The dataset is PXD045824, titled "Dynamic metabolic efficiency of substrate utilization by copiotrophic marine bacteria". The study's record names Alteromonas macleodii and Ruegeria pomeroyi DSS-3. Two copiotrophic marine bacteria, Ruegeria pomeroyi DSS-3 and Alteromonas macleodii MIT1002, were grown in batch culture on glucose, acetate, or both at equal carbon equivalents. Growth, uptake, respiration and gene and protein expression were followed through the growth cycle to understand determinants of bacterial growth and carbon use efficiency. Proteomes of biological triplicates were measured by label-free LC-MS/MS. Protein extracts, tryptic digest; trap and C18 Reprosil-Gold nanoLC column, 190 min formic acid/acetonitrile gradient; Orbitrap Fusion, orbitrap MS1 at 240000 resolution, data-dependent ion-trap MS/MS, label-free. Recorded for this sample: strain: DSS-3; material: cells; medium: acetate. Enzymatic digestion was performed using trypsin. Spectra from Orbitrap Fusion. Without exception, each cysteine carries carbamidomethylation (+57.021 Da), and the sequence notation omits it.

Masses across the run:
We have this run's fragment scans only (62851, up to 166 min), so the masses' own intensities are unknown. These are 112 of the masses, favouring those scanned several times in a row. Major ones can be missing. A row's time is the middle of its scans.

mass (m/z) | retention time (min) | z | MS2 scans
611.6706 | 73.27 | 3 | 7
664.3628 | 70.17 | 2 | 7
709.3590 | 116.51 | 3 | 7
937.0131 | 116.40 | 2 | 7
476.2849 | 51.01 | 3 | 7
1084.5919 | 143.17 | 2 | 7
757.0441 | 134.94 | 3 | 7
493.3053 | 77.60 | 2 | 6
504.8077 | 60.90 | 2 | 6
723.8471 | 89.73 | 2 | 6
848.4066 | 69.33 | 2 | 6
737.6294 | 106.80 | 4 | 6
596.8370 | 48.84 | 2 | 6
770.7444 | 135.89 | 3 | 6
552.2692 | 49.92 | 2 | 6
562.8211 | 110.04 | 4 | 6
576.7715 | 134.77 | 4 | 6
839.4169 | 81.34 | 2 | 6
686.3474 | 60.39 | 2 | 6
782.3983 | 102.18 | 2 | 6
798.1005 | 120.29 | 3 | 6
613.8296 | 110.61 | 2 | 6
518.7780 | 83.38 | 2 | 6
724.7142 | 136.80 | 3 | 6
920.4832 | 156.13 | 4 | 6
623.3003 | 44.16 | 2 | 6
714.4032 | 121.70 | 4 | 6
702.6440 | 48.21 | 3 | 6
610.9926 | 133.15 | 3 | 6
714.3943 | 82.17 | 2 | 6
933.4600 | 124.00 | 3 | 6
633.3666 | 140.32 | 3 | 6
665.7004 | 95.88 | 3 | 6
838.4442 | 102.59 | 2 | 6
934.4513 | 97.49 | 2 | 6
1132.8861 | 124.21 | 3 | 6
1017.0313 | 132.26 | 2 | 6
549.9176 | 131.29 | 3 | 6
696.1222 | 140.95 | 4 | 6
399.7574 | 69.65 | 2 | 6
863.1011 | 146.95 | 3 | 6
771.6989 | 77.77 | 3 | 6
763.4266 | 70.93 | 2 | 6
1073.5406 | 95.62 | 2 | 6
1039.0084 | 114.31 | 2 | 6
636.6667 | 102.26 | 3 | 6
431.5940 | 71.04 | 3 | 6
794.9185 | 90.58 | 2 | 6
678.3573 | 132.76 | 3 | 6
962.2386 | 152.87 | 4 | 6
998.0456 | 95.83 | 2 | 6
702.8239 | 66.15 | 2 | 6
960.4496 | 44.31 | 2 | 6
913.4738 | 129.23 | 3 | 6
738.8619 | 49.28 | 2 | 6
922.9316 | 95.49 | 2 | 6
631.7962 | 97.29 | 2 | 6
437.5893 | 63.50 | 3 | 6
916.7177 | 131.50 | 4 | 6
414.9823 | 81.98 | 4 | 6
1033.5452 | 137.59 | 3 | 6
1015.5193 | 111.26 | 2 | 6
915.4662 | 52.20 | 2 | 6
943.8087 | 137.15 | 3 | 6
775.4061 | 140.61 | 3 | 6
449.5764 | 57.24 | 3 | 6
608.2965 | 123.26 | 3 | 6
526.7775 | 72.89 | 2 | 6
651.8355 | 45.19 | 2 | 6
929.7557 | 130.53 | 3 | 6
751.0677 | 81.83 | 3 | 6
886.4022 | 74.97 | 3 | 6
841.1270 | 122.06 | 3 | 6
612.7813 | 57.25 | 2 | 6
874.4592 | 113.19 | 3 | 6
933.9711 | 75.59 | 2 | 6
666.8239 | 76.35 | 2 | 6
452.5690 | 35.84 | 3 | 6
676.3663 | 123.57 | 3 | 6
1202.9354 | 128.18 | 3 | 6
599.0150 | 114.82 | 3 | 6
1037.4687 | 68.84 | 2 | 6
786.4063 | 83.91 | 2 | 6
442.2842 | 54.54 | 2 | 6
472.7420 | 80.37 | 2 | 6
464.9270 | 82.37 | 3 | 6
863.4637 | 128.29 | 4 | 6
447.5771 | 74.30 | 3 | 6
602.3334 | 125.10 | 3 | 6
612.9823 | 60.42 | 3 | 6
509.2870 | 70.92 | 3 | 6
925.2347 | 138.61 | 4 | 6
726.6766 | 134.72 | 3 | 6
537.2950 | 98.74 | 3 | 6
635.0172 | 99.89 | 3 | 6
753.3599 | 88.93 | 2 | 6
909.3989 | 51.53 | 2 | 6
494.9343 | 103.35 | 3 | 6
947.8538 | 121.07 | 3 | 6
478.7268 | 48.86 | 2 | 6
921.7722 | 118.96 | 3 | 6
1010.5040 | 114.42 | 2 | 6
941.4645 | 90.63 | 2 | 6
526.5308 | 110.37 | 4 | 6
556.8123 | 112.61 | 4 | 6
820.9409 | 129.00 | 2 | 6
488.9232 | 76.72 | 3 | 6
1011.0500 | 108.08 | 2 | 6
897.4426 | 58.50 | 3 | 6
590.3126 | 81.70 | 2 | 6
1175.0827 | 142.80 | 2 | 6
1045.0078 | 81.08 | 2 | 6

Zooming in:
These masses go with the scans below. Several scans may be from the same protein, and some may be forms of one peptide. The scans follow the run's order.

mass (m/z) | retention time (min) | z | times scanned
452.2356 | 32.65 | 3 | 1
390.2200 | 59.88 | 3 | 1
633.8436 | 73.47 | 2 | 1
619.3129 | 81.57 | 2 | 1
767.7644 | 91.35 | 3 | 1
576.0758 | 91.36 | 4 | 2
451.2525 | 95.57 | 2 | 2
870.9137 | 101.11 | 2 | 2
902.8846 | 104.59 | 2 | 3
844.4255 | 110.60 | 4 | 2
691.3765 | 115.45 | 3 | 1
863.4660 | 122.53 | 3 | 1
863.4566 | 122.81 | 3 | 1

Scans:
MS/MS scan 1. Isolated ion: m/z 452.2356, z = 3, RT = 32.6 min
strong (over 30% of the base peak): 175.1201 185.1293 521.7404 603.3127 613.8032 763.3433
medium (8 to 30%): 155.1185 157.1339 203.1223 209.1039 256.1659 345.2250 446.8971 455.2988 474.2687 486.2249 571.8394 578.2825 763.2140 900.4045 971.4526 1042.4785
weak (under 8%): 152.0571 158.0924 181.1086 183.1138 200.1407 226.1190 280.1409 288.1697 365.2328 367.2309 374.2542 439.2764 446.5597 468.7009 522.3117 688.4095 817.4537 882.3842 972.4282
Best hit: KALAAHCEEAVR (confidence 0.99)
From: Acyltransferase, putative (SPO1979, Q5LRZ1)
Marked peaks: y1 = 175.1201, y3 = 345.2250, y4 = 474.2687, y5 = 603.3127, y6 = 763.3433, y7 = 900.4045, y8 = 971.4526, y8^2 = 486.2249, y9 = 1042.4785, y9^2 = 521.7404, y10^2 = 578.2825, y11^2 = 613.8032, b2 = 200.1407, b5 = 455.2988, y1-NH3 = 158.0924, y7-H2O = 882.3842, b2-NH3 = 183.1138, b4-NH3 = 367.2309, b6-NH3^2 = 288.1697, parent-NH3^3 = 446.5597, int(AL-CO) = 157.1339, int(AH-CO) = 181.1086, int(AL) = 185.1293, int(AH) = 209.1039, int(ALA) = 256.1659, int(AAH) = 280.1409

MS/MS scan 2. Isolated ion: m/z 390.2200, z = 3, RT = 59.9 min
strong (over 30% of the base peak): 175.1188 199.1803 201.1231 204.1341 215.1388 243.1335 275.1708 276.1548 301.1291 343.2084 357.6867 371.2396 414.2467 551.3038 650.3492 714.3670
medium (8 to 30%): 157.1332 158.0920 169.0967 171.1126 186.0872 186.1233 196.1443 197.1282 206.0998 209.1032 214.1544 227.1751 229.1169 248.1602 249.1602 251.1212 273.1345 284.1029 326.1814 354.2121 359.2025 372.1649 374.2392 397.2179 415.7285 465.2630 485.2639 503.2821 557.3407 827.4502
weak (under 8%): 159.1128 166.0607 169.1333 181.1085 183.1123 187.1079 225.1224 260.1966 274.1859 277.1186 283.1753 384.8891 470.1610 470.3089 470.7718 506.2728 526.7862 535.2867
Best hit: VELIYHAPAR (confidence 0.99)
From: Acyltransferase, putative (SPO1979, Q5LRZ1)
Marked peaks: y1 = 175.1188, y3 = 343.2084, y4 = 414.2467, y5 = 551.3038, y5^2 = 276.1548, y6 = 714.3670, y6^2 = 357.6867, y7 = 827.4502, y8^2 = 470.7718, y9^2 = 535.2867, b2 = 229.1169, y1-NH3 = 158.0920, y3-NH3 = 326.1814, y4-NH3 = 397.2179, a2 = 201.1231, int(AP) = 169.0967, int(HA-CO) = 181.1085, int(LI-CO) = 199.1803, int(HA) = 209.1032, int(EL-CO) = 215.1388, int(EL-H2O) = 225.1224, int(LI) = 227.1751, int(EL) = 243.1335, int(YH-CO) = 273.1345, int(YH) = 301.1291, int(YHA) = 372.1649

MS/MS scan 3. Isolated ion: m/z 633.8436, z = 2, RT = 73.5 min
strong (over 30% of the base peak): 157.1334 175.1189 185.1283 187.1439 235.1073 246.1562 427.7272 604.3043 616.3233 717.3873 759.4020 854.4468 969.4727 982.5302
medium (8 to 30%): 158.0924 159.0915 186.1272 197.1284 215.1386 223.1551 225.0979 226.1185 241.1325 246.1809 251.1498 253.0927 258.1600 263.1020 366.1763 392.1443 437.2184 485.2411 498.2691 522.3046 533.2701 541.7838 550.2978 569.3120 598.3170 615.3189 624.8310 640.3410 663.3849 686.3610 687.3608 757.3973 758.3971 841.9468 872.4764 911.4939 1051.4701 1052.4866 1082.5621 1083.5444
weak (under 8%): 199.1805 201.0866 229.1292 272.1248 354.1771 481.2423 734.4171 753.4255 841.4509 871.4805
Best hit: ALLDHLASAEAR (confidence 0.99)
From: Molybdate ABC transporter, periplasmic molybdate-binding protein (modA, Q5LVK2)
Marked peaks: y1 = 175.1189, y2 = 246.1562, y5 = 533.2701, y6 = 604.3043, y7 = 717.3873, y8 = 854.4468, y8^2 = 427.7272, y9 = 969.4727, y9^2 = 485.2411, y10 = 1082.5621, y10^2 = 541.7838, b2 = 185.1283, b5 = 550.2978, b6 = 663.3849, b7 = 734.4171, y1-NH3 = 158.0924, y2-NH3 = 229.1292, a2 = 157.1334, a5 = 522.3046, int(AE) = 201.0866, int(HL-CO) = 223.1551, int(DH-CO) = 225.0979, int(HL) = 251.1498, int(DH) = 253.0927, int(AEA) = 272.1248, int(LDH) = 366.1763
Probably co-isolated: WVAGTLAAPPER [z=2] - y4 = 498.2691, y6 = 640.3410, y7 = 753.4255, y9 = 911.4939, y10 = 982.5302

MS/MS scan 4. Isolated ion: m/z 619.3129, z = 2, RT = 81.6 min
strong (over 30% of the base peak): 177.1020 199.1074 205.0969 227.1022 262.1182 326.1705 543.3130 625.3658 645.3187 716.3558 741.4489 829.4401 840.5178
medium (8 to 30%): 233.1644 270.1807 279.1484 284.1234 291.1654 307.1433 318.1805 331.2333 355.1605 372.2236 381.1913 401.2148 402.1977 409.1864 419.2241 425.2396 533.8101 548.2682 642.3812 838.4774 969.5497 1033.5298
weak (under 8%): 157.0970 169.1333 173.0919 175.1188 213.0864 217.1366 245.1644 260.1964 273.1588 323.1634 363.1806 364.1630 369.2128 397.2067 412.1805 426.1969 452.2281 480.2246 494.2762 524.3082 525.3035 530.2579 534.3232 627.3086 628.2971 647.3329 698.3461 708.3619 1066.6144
Best hit: GFGFIAPEQGSK (confidence 0.99)
From: Cold shock protein CspA (cspA, Q5LMD9)
Marked peaks: y3 = 291.1654, y4 = 419.2241, y5 = 548.2682, y6 = 645.3187, y6^2 = 323.1634, y7 = 716.3558, y8 = 829.4401, y10 = 1033.5298, b2 = 205.0969, b3 = 262.1182, b4 = 409.1864, y3-H2O = 273.1588, y4-H2O = 401.2148, y4-NH3 = 402.1977, y5-H2O = 530.2579, y6-H2O = 627.3086, y6-NH3 = 628.2971, y7-H2O = 698.3461, a2 = 177.1020, a4 = 381.1913, int(PE-CO) = 199.1074, int(PE) = 227.1022, int(GFI) = 318.1805, int(PEQ) = 355.1605, int(PEQG) = 412.1805, int(APEQ) = 426.1969
Probably co-isolated: TAPEVVVPDALK [z=2] - b2 = 173.0919, y2 = 260.1964, y3 = 331.2333, y5 = 543.3130, y6 = 642.3812, y7 = 741.4489, y8 = 840.5178, y10 = 1066.6144

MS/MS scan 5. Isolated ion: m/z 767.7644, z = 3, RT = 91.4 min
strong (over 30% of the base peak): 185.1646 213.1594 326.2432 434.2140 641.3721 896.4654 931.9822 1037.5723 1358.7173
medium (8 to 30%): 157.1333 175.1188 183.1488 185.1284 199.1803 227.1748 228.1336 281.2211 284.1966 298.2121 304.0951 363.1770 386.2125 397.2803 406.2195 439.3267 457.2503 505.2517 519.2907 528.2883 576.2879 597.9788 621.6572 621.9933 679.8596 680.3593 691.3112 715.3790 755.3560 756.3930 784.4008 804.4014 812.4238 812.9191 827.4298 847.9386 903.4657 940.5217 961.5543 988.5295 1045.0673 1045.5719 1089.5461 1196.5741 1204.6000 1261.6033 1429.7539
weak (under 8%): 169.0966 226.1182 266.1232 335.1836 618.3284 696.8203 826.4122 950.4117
Best hit: LVLIAPAGHAPSHPLADLAAGPGR (confidence 0.99)
From: Molybdate ABC transporter, periplasmic molybdate-binding protein (modA, Q5LVK2)
Marked peaks: y1 = 175.1188, y4 = 386.2125, y5 = 457.2503, y6 = 528.2883, y7 = 641.3721, y8 = 756.3930, y9 = 827.4298, y10 = 940.5217, y11 = 1037.5723, y11^2 = 519.2907, y14 = 1358.7173, y14^2 = 679.8596, y15 = 1429.7539, y15^2 = 715.3790, y17^2 = 812.4238, y18^2 = 847.9386, y19^2 = 896.4654, y20^2 = 931.9822, y21^2 = 988.5295, y22^2 = 1045.0673, b2 = 213.1594, b3 = 326.2432, b4 = 439.3267, a2 = 185.1646, int(IA-CO) = 157.1333, int(AP) = 169.0966, int(IA) = 185.1284, int(LI-CO) = 199.1803, int(PAG) = 226.1182, int(LI) = 227.1748, int(AGH) = 266.1232, int(LIA) = 298.2121, int(PAGH) = 363.1770, int(VLIA) = 397.2803, int(PAGHA) = 434.2140, y14^2 isotope = 680.3593, y17^2 isotope = 812.9191, y22^2 isotope = 1045.5719

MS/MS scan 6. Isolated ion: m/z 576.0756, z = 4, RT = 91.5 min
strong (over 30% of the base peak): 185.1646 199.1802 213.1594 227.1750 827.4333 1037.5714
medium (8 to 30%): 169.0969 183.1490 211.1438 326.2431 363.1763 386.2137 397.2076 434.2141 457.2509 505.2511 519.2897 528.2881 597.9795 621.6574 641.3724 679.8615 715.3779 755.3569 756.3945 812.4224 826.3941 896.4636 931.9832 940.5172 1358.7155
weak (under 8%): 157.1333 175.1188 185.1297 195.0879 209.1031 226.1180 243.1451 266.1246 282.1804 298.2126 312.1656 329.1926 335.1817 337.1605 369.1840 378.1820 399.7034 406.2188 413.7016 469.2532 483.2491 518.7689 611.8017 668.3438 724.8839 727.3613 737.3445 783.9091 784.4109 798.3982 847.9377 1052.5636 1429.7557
Same neutral mass as scan 5, in a different charge state and at about the same time. Recurring here: that scan's y14, y14^2, y15, y15^2, y17^2, y18^2, y19^2 and y20^2.
Best hit: LVLIAPAGHAPSHPLADLAAGPGR (confidence 0.99)
From: Molybdate ABC transporter, periplasmic molybdate-binding protein (modA, Q5LVK2)
Marked peaks: y1 = 175.1188, y3 = 329.1926, y4 = 386.2137, y5 = 457.2509, y6 = 528.2881, y7 = 641.3724, y8 = 756.3945, y9 = 827.4333, y10 = 940.5172, y11 = 1037.5714, y11^2 = 519.2897, y14 = 1358.7155, y14^2 = 679.8615, y15 = 1429.7557, y15^2 = 715.3779, y16^2 = 783.9091, y17^2 = 812.4224, y18^2 = 847.9377, y19^2 = 896.4636, y19^3 = 597.9795, y20^2 = 931.9832, y20^3 = 621.6574, b2 = 213.1594, b3 = 326.2431, y3-NH3 = 312.1656, y4-NH3 = 369.1840, a2 = 185.1646, int(IA-CO) = 157.1333, int(AP) = 169.0969, int(PL-CO) = 183.1490, int(IA) = 185.1297, int(GH) = 195.0879, int(LI-CO) = 199.1802, int(HA) = 209.1031, int(PL) = 211.1438, int(PAG) = 226.1180, int(LI) = 227.1750, int(AGH) = 266.1246, int(IAP) = 282.1804, int(LIA) = 298.2126, int(AGHA) = 337.1605, int(PAGH) = 363.1763, int(PLAD) = 397.2076, int(PAGHA) = 434.2141, y16^2 isotope = 784.4109

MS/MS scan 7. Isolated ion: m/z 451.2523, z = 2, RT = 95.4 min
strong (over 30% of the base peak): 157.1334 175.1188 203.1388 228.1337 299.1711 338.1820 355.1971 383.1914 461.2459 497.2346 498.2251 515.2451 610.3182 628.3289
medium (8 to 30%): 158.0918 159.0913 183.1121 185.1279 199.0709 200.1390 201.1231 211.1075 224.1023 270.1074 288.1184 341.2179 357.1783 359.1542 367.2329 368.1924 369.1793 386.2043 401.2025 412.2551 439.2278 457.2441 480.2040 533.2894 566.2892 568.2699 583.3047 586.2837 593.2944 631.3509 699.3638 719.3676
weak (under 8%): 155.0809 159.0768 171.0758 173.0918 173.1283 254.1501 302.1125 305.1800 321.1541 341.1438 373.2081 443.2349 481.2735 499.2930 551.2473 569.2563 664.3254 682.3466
Best hit: ESAINLALA (confidence 0.99)
From: Cold shock protein CspA (cspA, Q5LMD9)
Marked peaks: y2 = 203.1388, b3 = 288.1184, b4 = 401.2025, b5 = 515.2451, b6 = 628.3289, b7 = 699.3638, y2-H2O = 185.1279, b2-H2O = 199.0709, b3-H2O = 270.1074, b4-H2O = 383.1914, b5-H2O = 497.2346, b6-H2O = 610.3182, a4 = 373.2081, int(AIN) = 299.1711, int(INL) = 341.2179, int(SAIN) = 386.2043, int(AINL) = 412.2551

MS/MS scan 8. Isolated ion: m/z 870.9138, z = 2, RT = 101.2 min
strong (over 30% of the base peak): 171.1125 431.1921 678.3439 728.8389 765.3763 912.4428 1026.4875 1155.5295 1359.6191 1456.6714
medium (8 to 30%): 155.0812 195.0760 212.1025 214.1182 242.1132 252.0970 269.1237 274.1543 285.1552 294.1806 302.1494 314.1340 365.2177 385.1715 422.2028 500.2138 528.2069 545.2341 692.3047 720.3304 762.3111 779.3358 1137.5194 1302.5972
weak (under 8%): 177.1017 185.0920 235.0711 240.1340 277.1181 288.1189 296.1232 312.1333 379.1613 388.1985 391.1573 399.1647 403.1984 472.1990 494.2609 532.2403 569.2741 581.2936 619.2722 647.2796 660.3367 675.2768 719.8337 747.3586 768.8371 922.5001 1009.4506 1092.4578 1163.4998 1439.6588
Best hit: AVNPGFENFSPSEAFK (confidence 0.99)
From: 4-carboxymuconolactone decarboxylase, putative (SPO2768, Q5LPT1)
Marked peaks: y2 = 294.1806, y3 = 365.2177, y4 = 494.2609, y5 = 581.2936, y6 = 678.3439, y7 = 765.3763, y8 = 912.4428, y9 = 1026.4875, y10 = 1155.5295, y11 = 1302.5972, y12 = 1359.6191, y13 = 1456.6714, y13^2 = 728.8389, b2 = 171.1125, b3 = 285.1552, y6-H2O = 660.3367, y7-H2O = 747.3586, y10-H2O = 1137.5194, y13-H2O^2 = 719.8337, y13-NH3^2 = 720.3304, b5-NH3 = 422.2028, b6-NH3 = 569.2741, int(PG) = 155.0812, int(SP) = 185.0920, int(NP) = 212.1025, int(VN) = 214.1182, int(NPG) = 269.1237, int(FE) = 277.1181, int(SEA) = 288.1189, int(PSE-H2O) = 296.1232, int(PGF) = 302.1494, int(PSE) = 314.1340, int(PSEA) = 385.1715, int(FEN) = 391.1573, int(PGFE) = 431.1921, int(PSEAF) = 532.2403, int(PGFEN) = 545.2341, int(PGFENF) = 692.3047

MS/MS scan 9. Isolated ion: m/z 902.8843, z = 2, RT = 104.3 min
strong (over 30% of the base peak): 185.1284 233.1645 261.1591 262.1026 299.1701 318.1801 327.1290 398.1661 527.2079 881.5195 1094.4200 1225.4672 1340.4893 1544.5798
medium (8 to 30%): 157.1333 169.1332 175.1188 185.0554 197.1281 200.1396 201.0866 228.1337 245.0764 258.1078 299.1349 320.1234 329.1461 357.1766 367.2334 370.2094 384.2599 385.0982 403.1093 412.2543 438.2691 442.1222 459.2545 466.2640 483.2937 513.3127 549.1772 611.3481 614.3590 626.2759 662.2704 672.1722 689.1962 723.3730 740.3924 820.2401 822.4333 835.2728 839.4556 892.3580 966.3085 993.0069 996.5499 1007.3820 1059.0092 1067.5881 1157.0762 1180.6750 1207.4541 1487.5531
Best hit: ALNLAQEVMGDNGDDDQ (confidence 0.99)
From: 4-carboxymuconolactone decarboxylase, putative (SPO2768, Q5LPT1)
Marked peaks: y2 = 262.1026, y5 = 549.1772, y8 = 835.2728, y9 = 966.3085, b2 = 185.1284, b3 = 299.1701, b4 = 412.2543, b5 = 483.2937, b6 = 611.3481, b7 = 740.3924, b8 = 839.4556, y2-NH3 = 245.0764, b5-NH3 = 466.2640, b7-NH3 = 723.3730, b8-NH3 = 822.4333, a2 = 157.1333, a4 = 384.2599, int(AQE) = 329.1461, int(QEV) = 357.1766, int(GDDD) = 403.1093
Probably co-isolated: FLGFDMSDTEGRDAED [z=2] - b2 = 261.1591, b3 = 318.1801, y6 = 662.2704, y8 = 892.3580, y9 = 1007.3820, y10 = 1094.4200, y11 = 1225.4672, y12 = 1340.4893, y13 = 1487.5531, y14 = 1544.5798

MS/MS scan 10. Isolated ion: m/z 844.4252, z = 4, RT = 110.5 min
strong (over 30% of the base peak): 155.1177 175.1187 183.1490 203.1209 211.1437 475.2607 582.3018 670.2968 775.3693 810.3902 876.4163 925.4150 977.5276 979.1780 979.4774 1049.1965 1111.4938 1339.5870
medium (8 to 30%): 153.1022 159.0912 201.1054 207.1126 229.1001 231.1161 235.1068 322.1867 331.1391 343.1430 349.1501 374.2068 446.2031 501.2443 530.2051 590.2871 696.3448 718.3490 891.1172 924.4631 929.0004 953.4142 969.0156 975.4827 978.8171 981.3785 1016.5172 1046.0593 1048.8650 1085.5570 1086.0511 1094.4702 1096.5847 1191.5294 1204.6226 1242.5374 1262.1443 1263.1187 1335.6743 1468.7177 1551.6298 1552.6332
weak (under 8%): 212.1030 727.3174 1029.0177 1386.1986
Best hit: VMPLYTFDTDTHPPIRYPAALVTGQDSAAAR (confidence 0.99)
From: Molybdate ABC transporter, periplasmic molybdate-binding protein (modA, Q5LVK2)
Marked peaks: y1 = 175.1187, y5 = 475.2607, y6 = 590.2871, y7 = 718.3490, y8 = 775.3693, y9 = 876.4163, y10 = 975.4827, y18^2 = 929.0004, y19^2 = 977.5276, y20^2 = 1046.0593, y21^2 = 1096.5847, y23^2 = 1204.6226, y24^2 = 1262.1443, y25^2 = 1335.6743, y26^2 = 1386.1986, y26^3 = 924.4631, y27^3 = 978.8171, y28^3 = 1016.5172, y29^3 = 1048.8650, b2 = 231.1161, y19-NH3^2 = 969.0156, a2 = 203.1209, int(PLY) = 374.2068, y29^3 isotope = 1049.1965
Probably co-isolated: FSNPMWDNNPYFR [z=2] - b2 = 235.1068, y2 = 322.1867, b3 = 349.1501, b4 = 446.2031, y4 = 582.3018, y5 = 696.3448, y6 = 810.3902, y7 = 925.4150, y8 = 1111.4938, y9 = 1242.5374, y10 = 1339.5870

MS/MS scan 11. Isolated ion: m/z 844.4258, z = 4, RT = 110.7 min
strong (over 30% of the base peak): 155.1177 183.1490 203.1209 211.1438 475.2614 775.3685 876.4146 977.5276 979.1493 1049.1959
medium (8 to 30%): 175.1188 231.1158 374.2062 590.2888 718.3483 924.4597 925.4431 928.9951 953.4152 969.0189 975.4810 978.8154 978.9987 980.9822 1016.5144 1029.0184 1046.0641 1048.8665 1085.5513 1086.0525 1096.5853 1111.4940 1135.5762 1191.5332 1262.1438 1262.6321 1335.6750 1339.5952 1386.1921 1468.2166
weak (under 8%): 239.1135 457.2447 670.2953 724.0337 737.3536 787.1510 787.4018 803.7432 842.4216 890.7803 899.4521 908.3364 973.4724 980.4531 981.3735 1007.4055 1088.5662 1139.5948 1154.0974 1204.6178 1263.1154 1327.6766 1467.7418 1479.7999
The same precursor as scan 10 and at about the same time. The peaks in common include scan 10's y23^2, y24^2, y25^2, y26^2, y26^3, y27^3, y28^3 and y29^3.
Best hit: VMPLYTFDTDTHPPIRYPAALVTGQDSAAAR (confidence 0.99)
From: Molybdate ABC transporter, periplasmic molybdate-binding protein (modA, Q5LVK2)
Marked peaks: y1 = 175.1188, y5 = 475.2614, y6 = 590.2888, y7 = 718.3483, y8 = 775.3685, y9 = 876.4146, y10 = 975.4810, y11 = 1088.5662, y14 = 1327.6766, y18^2 = 928.9951, y19^2 = 977.5276, y20^2 = 1046.0641, y21^2 = 1096.5853, y22^2 = 1154.0974, y23^2 = 1204.6178, y24^2 = 1262.1438, y25^2 = 1335.6750, y25^3 = 890.7803, y26^2 = 1386.1921, y26^3 = 924.4597, y27^2 = 1467.7418, y27^3 = 978.8154, y28^3 = 1016.5144, y29^3 = 1048.8665, b2 = 231.1158, y5-H2O = 457.2447, y19-NH3^2 = 969.0189, a2 = 203.1209, int(PL-CO) = 183.1490, int(PL) = 211.1438, int(TH) = 239.1135, int(PLY) = 374.2062, int(PLYTFD) = 737.3536, y27^3 isotope = 979.1493, y29^3 isotope = 1049.1959

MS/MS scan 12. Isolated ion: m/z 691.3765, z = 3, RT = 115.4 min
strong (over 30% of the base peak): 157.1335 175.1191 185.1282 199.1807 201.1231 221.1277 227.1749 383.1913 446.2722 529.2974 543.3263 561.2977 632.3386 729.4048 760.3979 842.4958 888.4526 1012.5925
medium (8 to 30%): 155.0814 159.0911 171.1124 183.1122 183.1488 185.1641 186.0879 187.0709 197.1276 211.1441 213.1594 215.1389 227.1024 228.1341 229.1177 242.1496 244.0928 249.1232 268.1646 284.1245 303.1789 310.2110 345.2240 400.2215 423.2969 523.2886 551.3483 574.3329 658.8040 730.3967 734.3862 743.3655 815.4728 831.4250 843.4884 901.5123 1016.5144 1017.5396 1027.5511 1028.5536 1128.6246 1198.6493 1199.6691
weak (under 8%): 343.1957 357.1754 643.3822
Best hit: LLLTLAGLTCQGAQADTAVR (confidence 0.99)
From: 4-carboxymuconolactone decarboxylase, putative (SPO2768, Q5LPT1)
Marked peaks: y1 = 175.1191, y3 = 345.2240, y4 = 446.2722, y5 = 561.2977, y6 = 632.3386, y7 = 760.3979, y8 = 831.4250, y9 = 888.4526, y10 = 1016.5144, b2 = 227.1749, y7-NH3 = 743.3655, b4-H2O = 423.2969, a2 = 199.1807, int(TLAG) = 343.1957
Probably co-isolated: LAGEGLIWPLASR [z=2] - b2 = 185.1282, b3 = 242.1496, y5 = 543.3263, y6 = 729.4048, y9 = 1012.5925, y11 = 1198.6493

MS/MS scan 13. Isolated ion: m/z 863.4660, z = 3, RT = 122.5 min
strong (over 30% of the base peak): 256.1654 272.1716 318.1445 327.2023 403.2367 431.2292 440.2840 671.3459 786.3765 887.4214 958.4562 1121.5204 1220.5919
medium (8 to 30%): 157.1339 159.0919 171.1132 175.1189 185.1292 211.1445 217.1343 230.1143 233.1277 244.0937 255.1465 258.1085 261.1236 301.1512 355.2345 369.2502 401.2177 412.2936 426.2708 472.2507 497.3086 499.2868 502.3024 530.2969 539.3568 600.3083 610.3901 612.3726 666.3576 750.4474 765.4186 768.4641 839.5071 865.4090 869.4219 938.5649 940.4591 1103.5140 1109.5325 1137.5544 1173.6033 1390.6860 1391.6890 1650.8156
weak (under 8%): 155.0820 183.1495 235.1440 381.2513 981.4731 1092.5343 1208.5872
Best hit: AALALVATGAVPYGIVYATDAQAEPR (confidence 0.90)
From: Molybdate ABC transporter, periplasmic molybdate-binding protein (modA, Q5LVK2)
Marked peaks: y1 = 175.1189, y2 = 272.1716, y3 = 401.2177, y4 = 472.2507, y5 = 600.3083, y6 = 671.3459, y7 = 786.3765, y8 = 887.4214, y9 = 958.4562, y10 = 1121.5204, y11 = 1220.5919, y13 = 1390.6860, y15 = 1650.8156, b3 = 256.1654, b4 = 327.2023, b5 = 440.2840, b6 = 539.3568, b7 = 610.3901, b9 = 768.4641, b10 = 839.5071, b11 = 938.5649, y2-NH3 = 255.1465, y8-H2O = 869.4219, y9-H2O = 940.4591, y10-H2O = 1103.5140, y19-NH3^2 = 981.4731, b9-H2O = 750.4474, a5 = 412.2936, int(AL-CO) = 157.1339, int(VA) = 171.1132, int(AL) = 185.1292, int(ATG) = 230.1143, int(PY-CO) = 233.1277, int(PY) = 261.1236, int(ATGA) = 301.1512, int(PYG) = 318.1445, int(ALVA) = 355.2345, int(ALAL) = 369.2502, int(AVPY) = 431.2292, int(PYGIV) = 530.2969, y13 isotope = 1391.6890
Probably co-isolated: VPDQPDNVVQPFIDQEVGLYASR [z=3] - y6 = 666.3576, b8 = 865.4090, b10 = 1092.5343, y10 = 1137.5544

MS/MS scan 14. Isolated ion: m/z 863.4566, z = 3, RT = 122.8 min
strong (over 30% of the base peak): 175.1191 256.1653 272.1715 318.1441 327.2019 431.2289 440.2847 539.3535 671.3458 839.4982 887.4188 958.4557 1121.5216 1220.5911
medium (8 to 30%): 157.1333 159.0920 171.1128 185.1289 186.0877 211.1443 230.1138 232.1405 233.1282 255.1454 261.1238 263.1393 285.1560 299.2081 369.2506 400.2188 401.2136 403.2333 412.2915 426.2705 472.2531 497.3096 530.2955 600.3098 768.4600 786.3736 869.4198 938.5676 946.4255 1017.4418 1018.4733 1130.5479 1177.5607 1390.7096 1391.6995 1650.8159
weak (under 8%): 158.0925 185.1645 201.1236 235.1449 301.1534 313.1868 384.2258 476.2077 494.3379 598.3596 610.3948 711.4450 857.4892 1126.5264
The same precursor as scan 13 and at about the same time. The peaks in common include that scan's y5, y6, y7, y8, y9, y10, y11 and y15.
Best hit: AALALVATGAVPYGIVYATDAQAEPR (confidence 0.90)
From: Molybdate ABC transporter, periplasmic molybdate-binding protein (modA, Q5LVK2)
Marked peaks: y1 = 175.1191, y2 = 272.1715, y3 = 401.2136, y4 = 472.2531, y5 = 600.3098, y6 = 671.3458, y7 = 786.3736, y8 = 887.4188, y9 = 958.4557, y10 = 1121.5216, y11 = 1220.5911, y15 = 1650.8159, b3 = 256.1653, b4 = 327.2019, b5 = 440.2847, b6 = 539.3535, b7 = 610.3948, b8 = 711.4450, b9 = 768.4600, b10 = 839.4982, b11 = 938.5676, y1-NH3 = 158.0925, y2-NH3 = 255.1454, y8-H2O = 869.4198, a4 = 299.2081, a5 = 412.2915, int(AL-CO) = 157.1333, int(VA) = 171.1128, int(AL) = 185.1289, int(ATG) = 230.1138, int(PY-CO) = 233.1282, int(VY-CO) = 235.1449, int(PY) = 261.1238, int(VY) = 263.1393, int(PYG) = 318.1441, int(ALAL) = 369.2506, int(AVPY) = 431.2289, int(PYGIV) = 530.2955

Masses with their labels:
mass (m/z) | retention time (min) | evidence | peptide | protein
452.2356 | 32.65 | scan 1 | KALAAHCEEAVR | Acyltransferase, putative (Q5LRZ1)
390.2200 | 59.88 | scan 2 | VELIYHAPAR | Acyltransferase, putative (Q5LRZ1)
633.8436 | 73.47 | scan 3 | ALLDHLASAEAR | modA
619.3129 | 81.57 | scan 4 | GFGFIAPEQGSK | cspA
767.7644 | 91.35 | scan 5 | LVLIAPAGHAPSHPLADLAAGPGR | modA
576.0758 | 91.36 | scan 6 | LVLIAPAGHAPSHPLADLAAGPGR | modA
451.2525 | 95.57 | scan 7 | ESAINLALA | cspA
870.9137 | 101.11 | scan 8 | AVNPGFENFSPSEAFK | 4-carboxymuconolactone decarboxylase, putative (Q5LPT1)
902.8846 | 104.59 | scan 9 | ALNLAQEVMGDNGDDDQ | 4-carboxymuconolactone decarboxylase, putative (Q5LPT1)
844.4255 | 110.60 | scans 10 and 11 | VMPLYTFDTDTHPPIRYPAALVTGQDSAAAR | modA
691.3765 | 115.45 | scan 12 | LLLTLAGLTCQGAQADTAVR | 4-carboxymuconolactone decarboxylase, putative (Q5LPT1)
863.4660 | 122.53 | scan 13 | AALALVATGAVPYGIVYATDAQAEPR | modA
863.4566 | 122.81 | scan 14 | AALALVATGAVPYGIVYATDAQAEPR | modA

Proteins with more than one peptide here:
- Scans 1 and 2: 2 peptides of Acyltransferase, putative (SPO1979, Q5LRZ1). These scans cover residues 239-248 and 256-267 of its 277 residues.
- Scans 3, 5, 6, 10, 11, 13 and 14: 4 peptides of Molybdate ABC transporter, periplasmic molybdate-binding protein (modA, Q5LVK2). These scans cover residues 110-133 and 173-241 of its 254 residues.
- Scans 4 and 7: 2 peptides of Cold shock protein CspA (cspA, Q5LMD9). These scans cover residues 14-25 and 60-68 of its 68 residues.
- Scans 8, 9 and 12: 3 peptides of 4-carboxymuconolactone decarboxylase, putative (SPO2768, Q5LPT1). These scans cover residues 21-36, 69-88 and 123-139 of its 139 residues.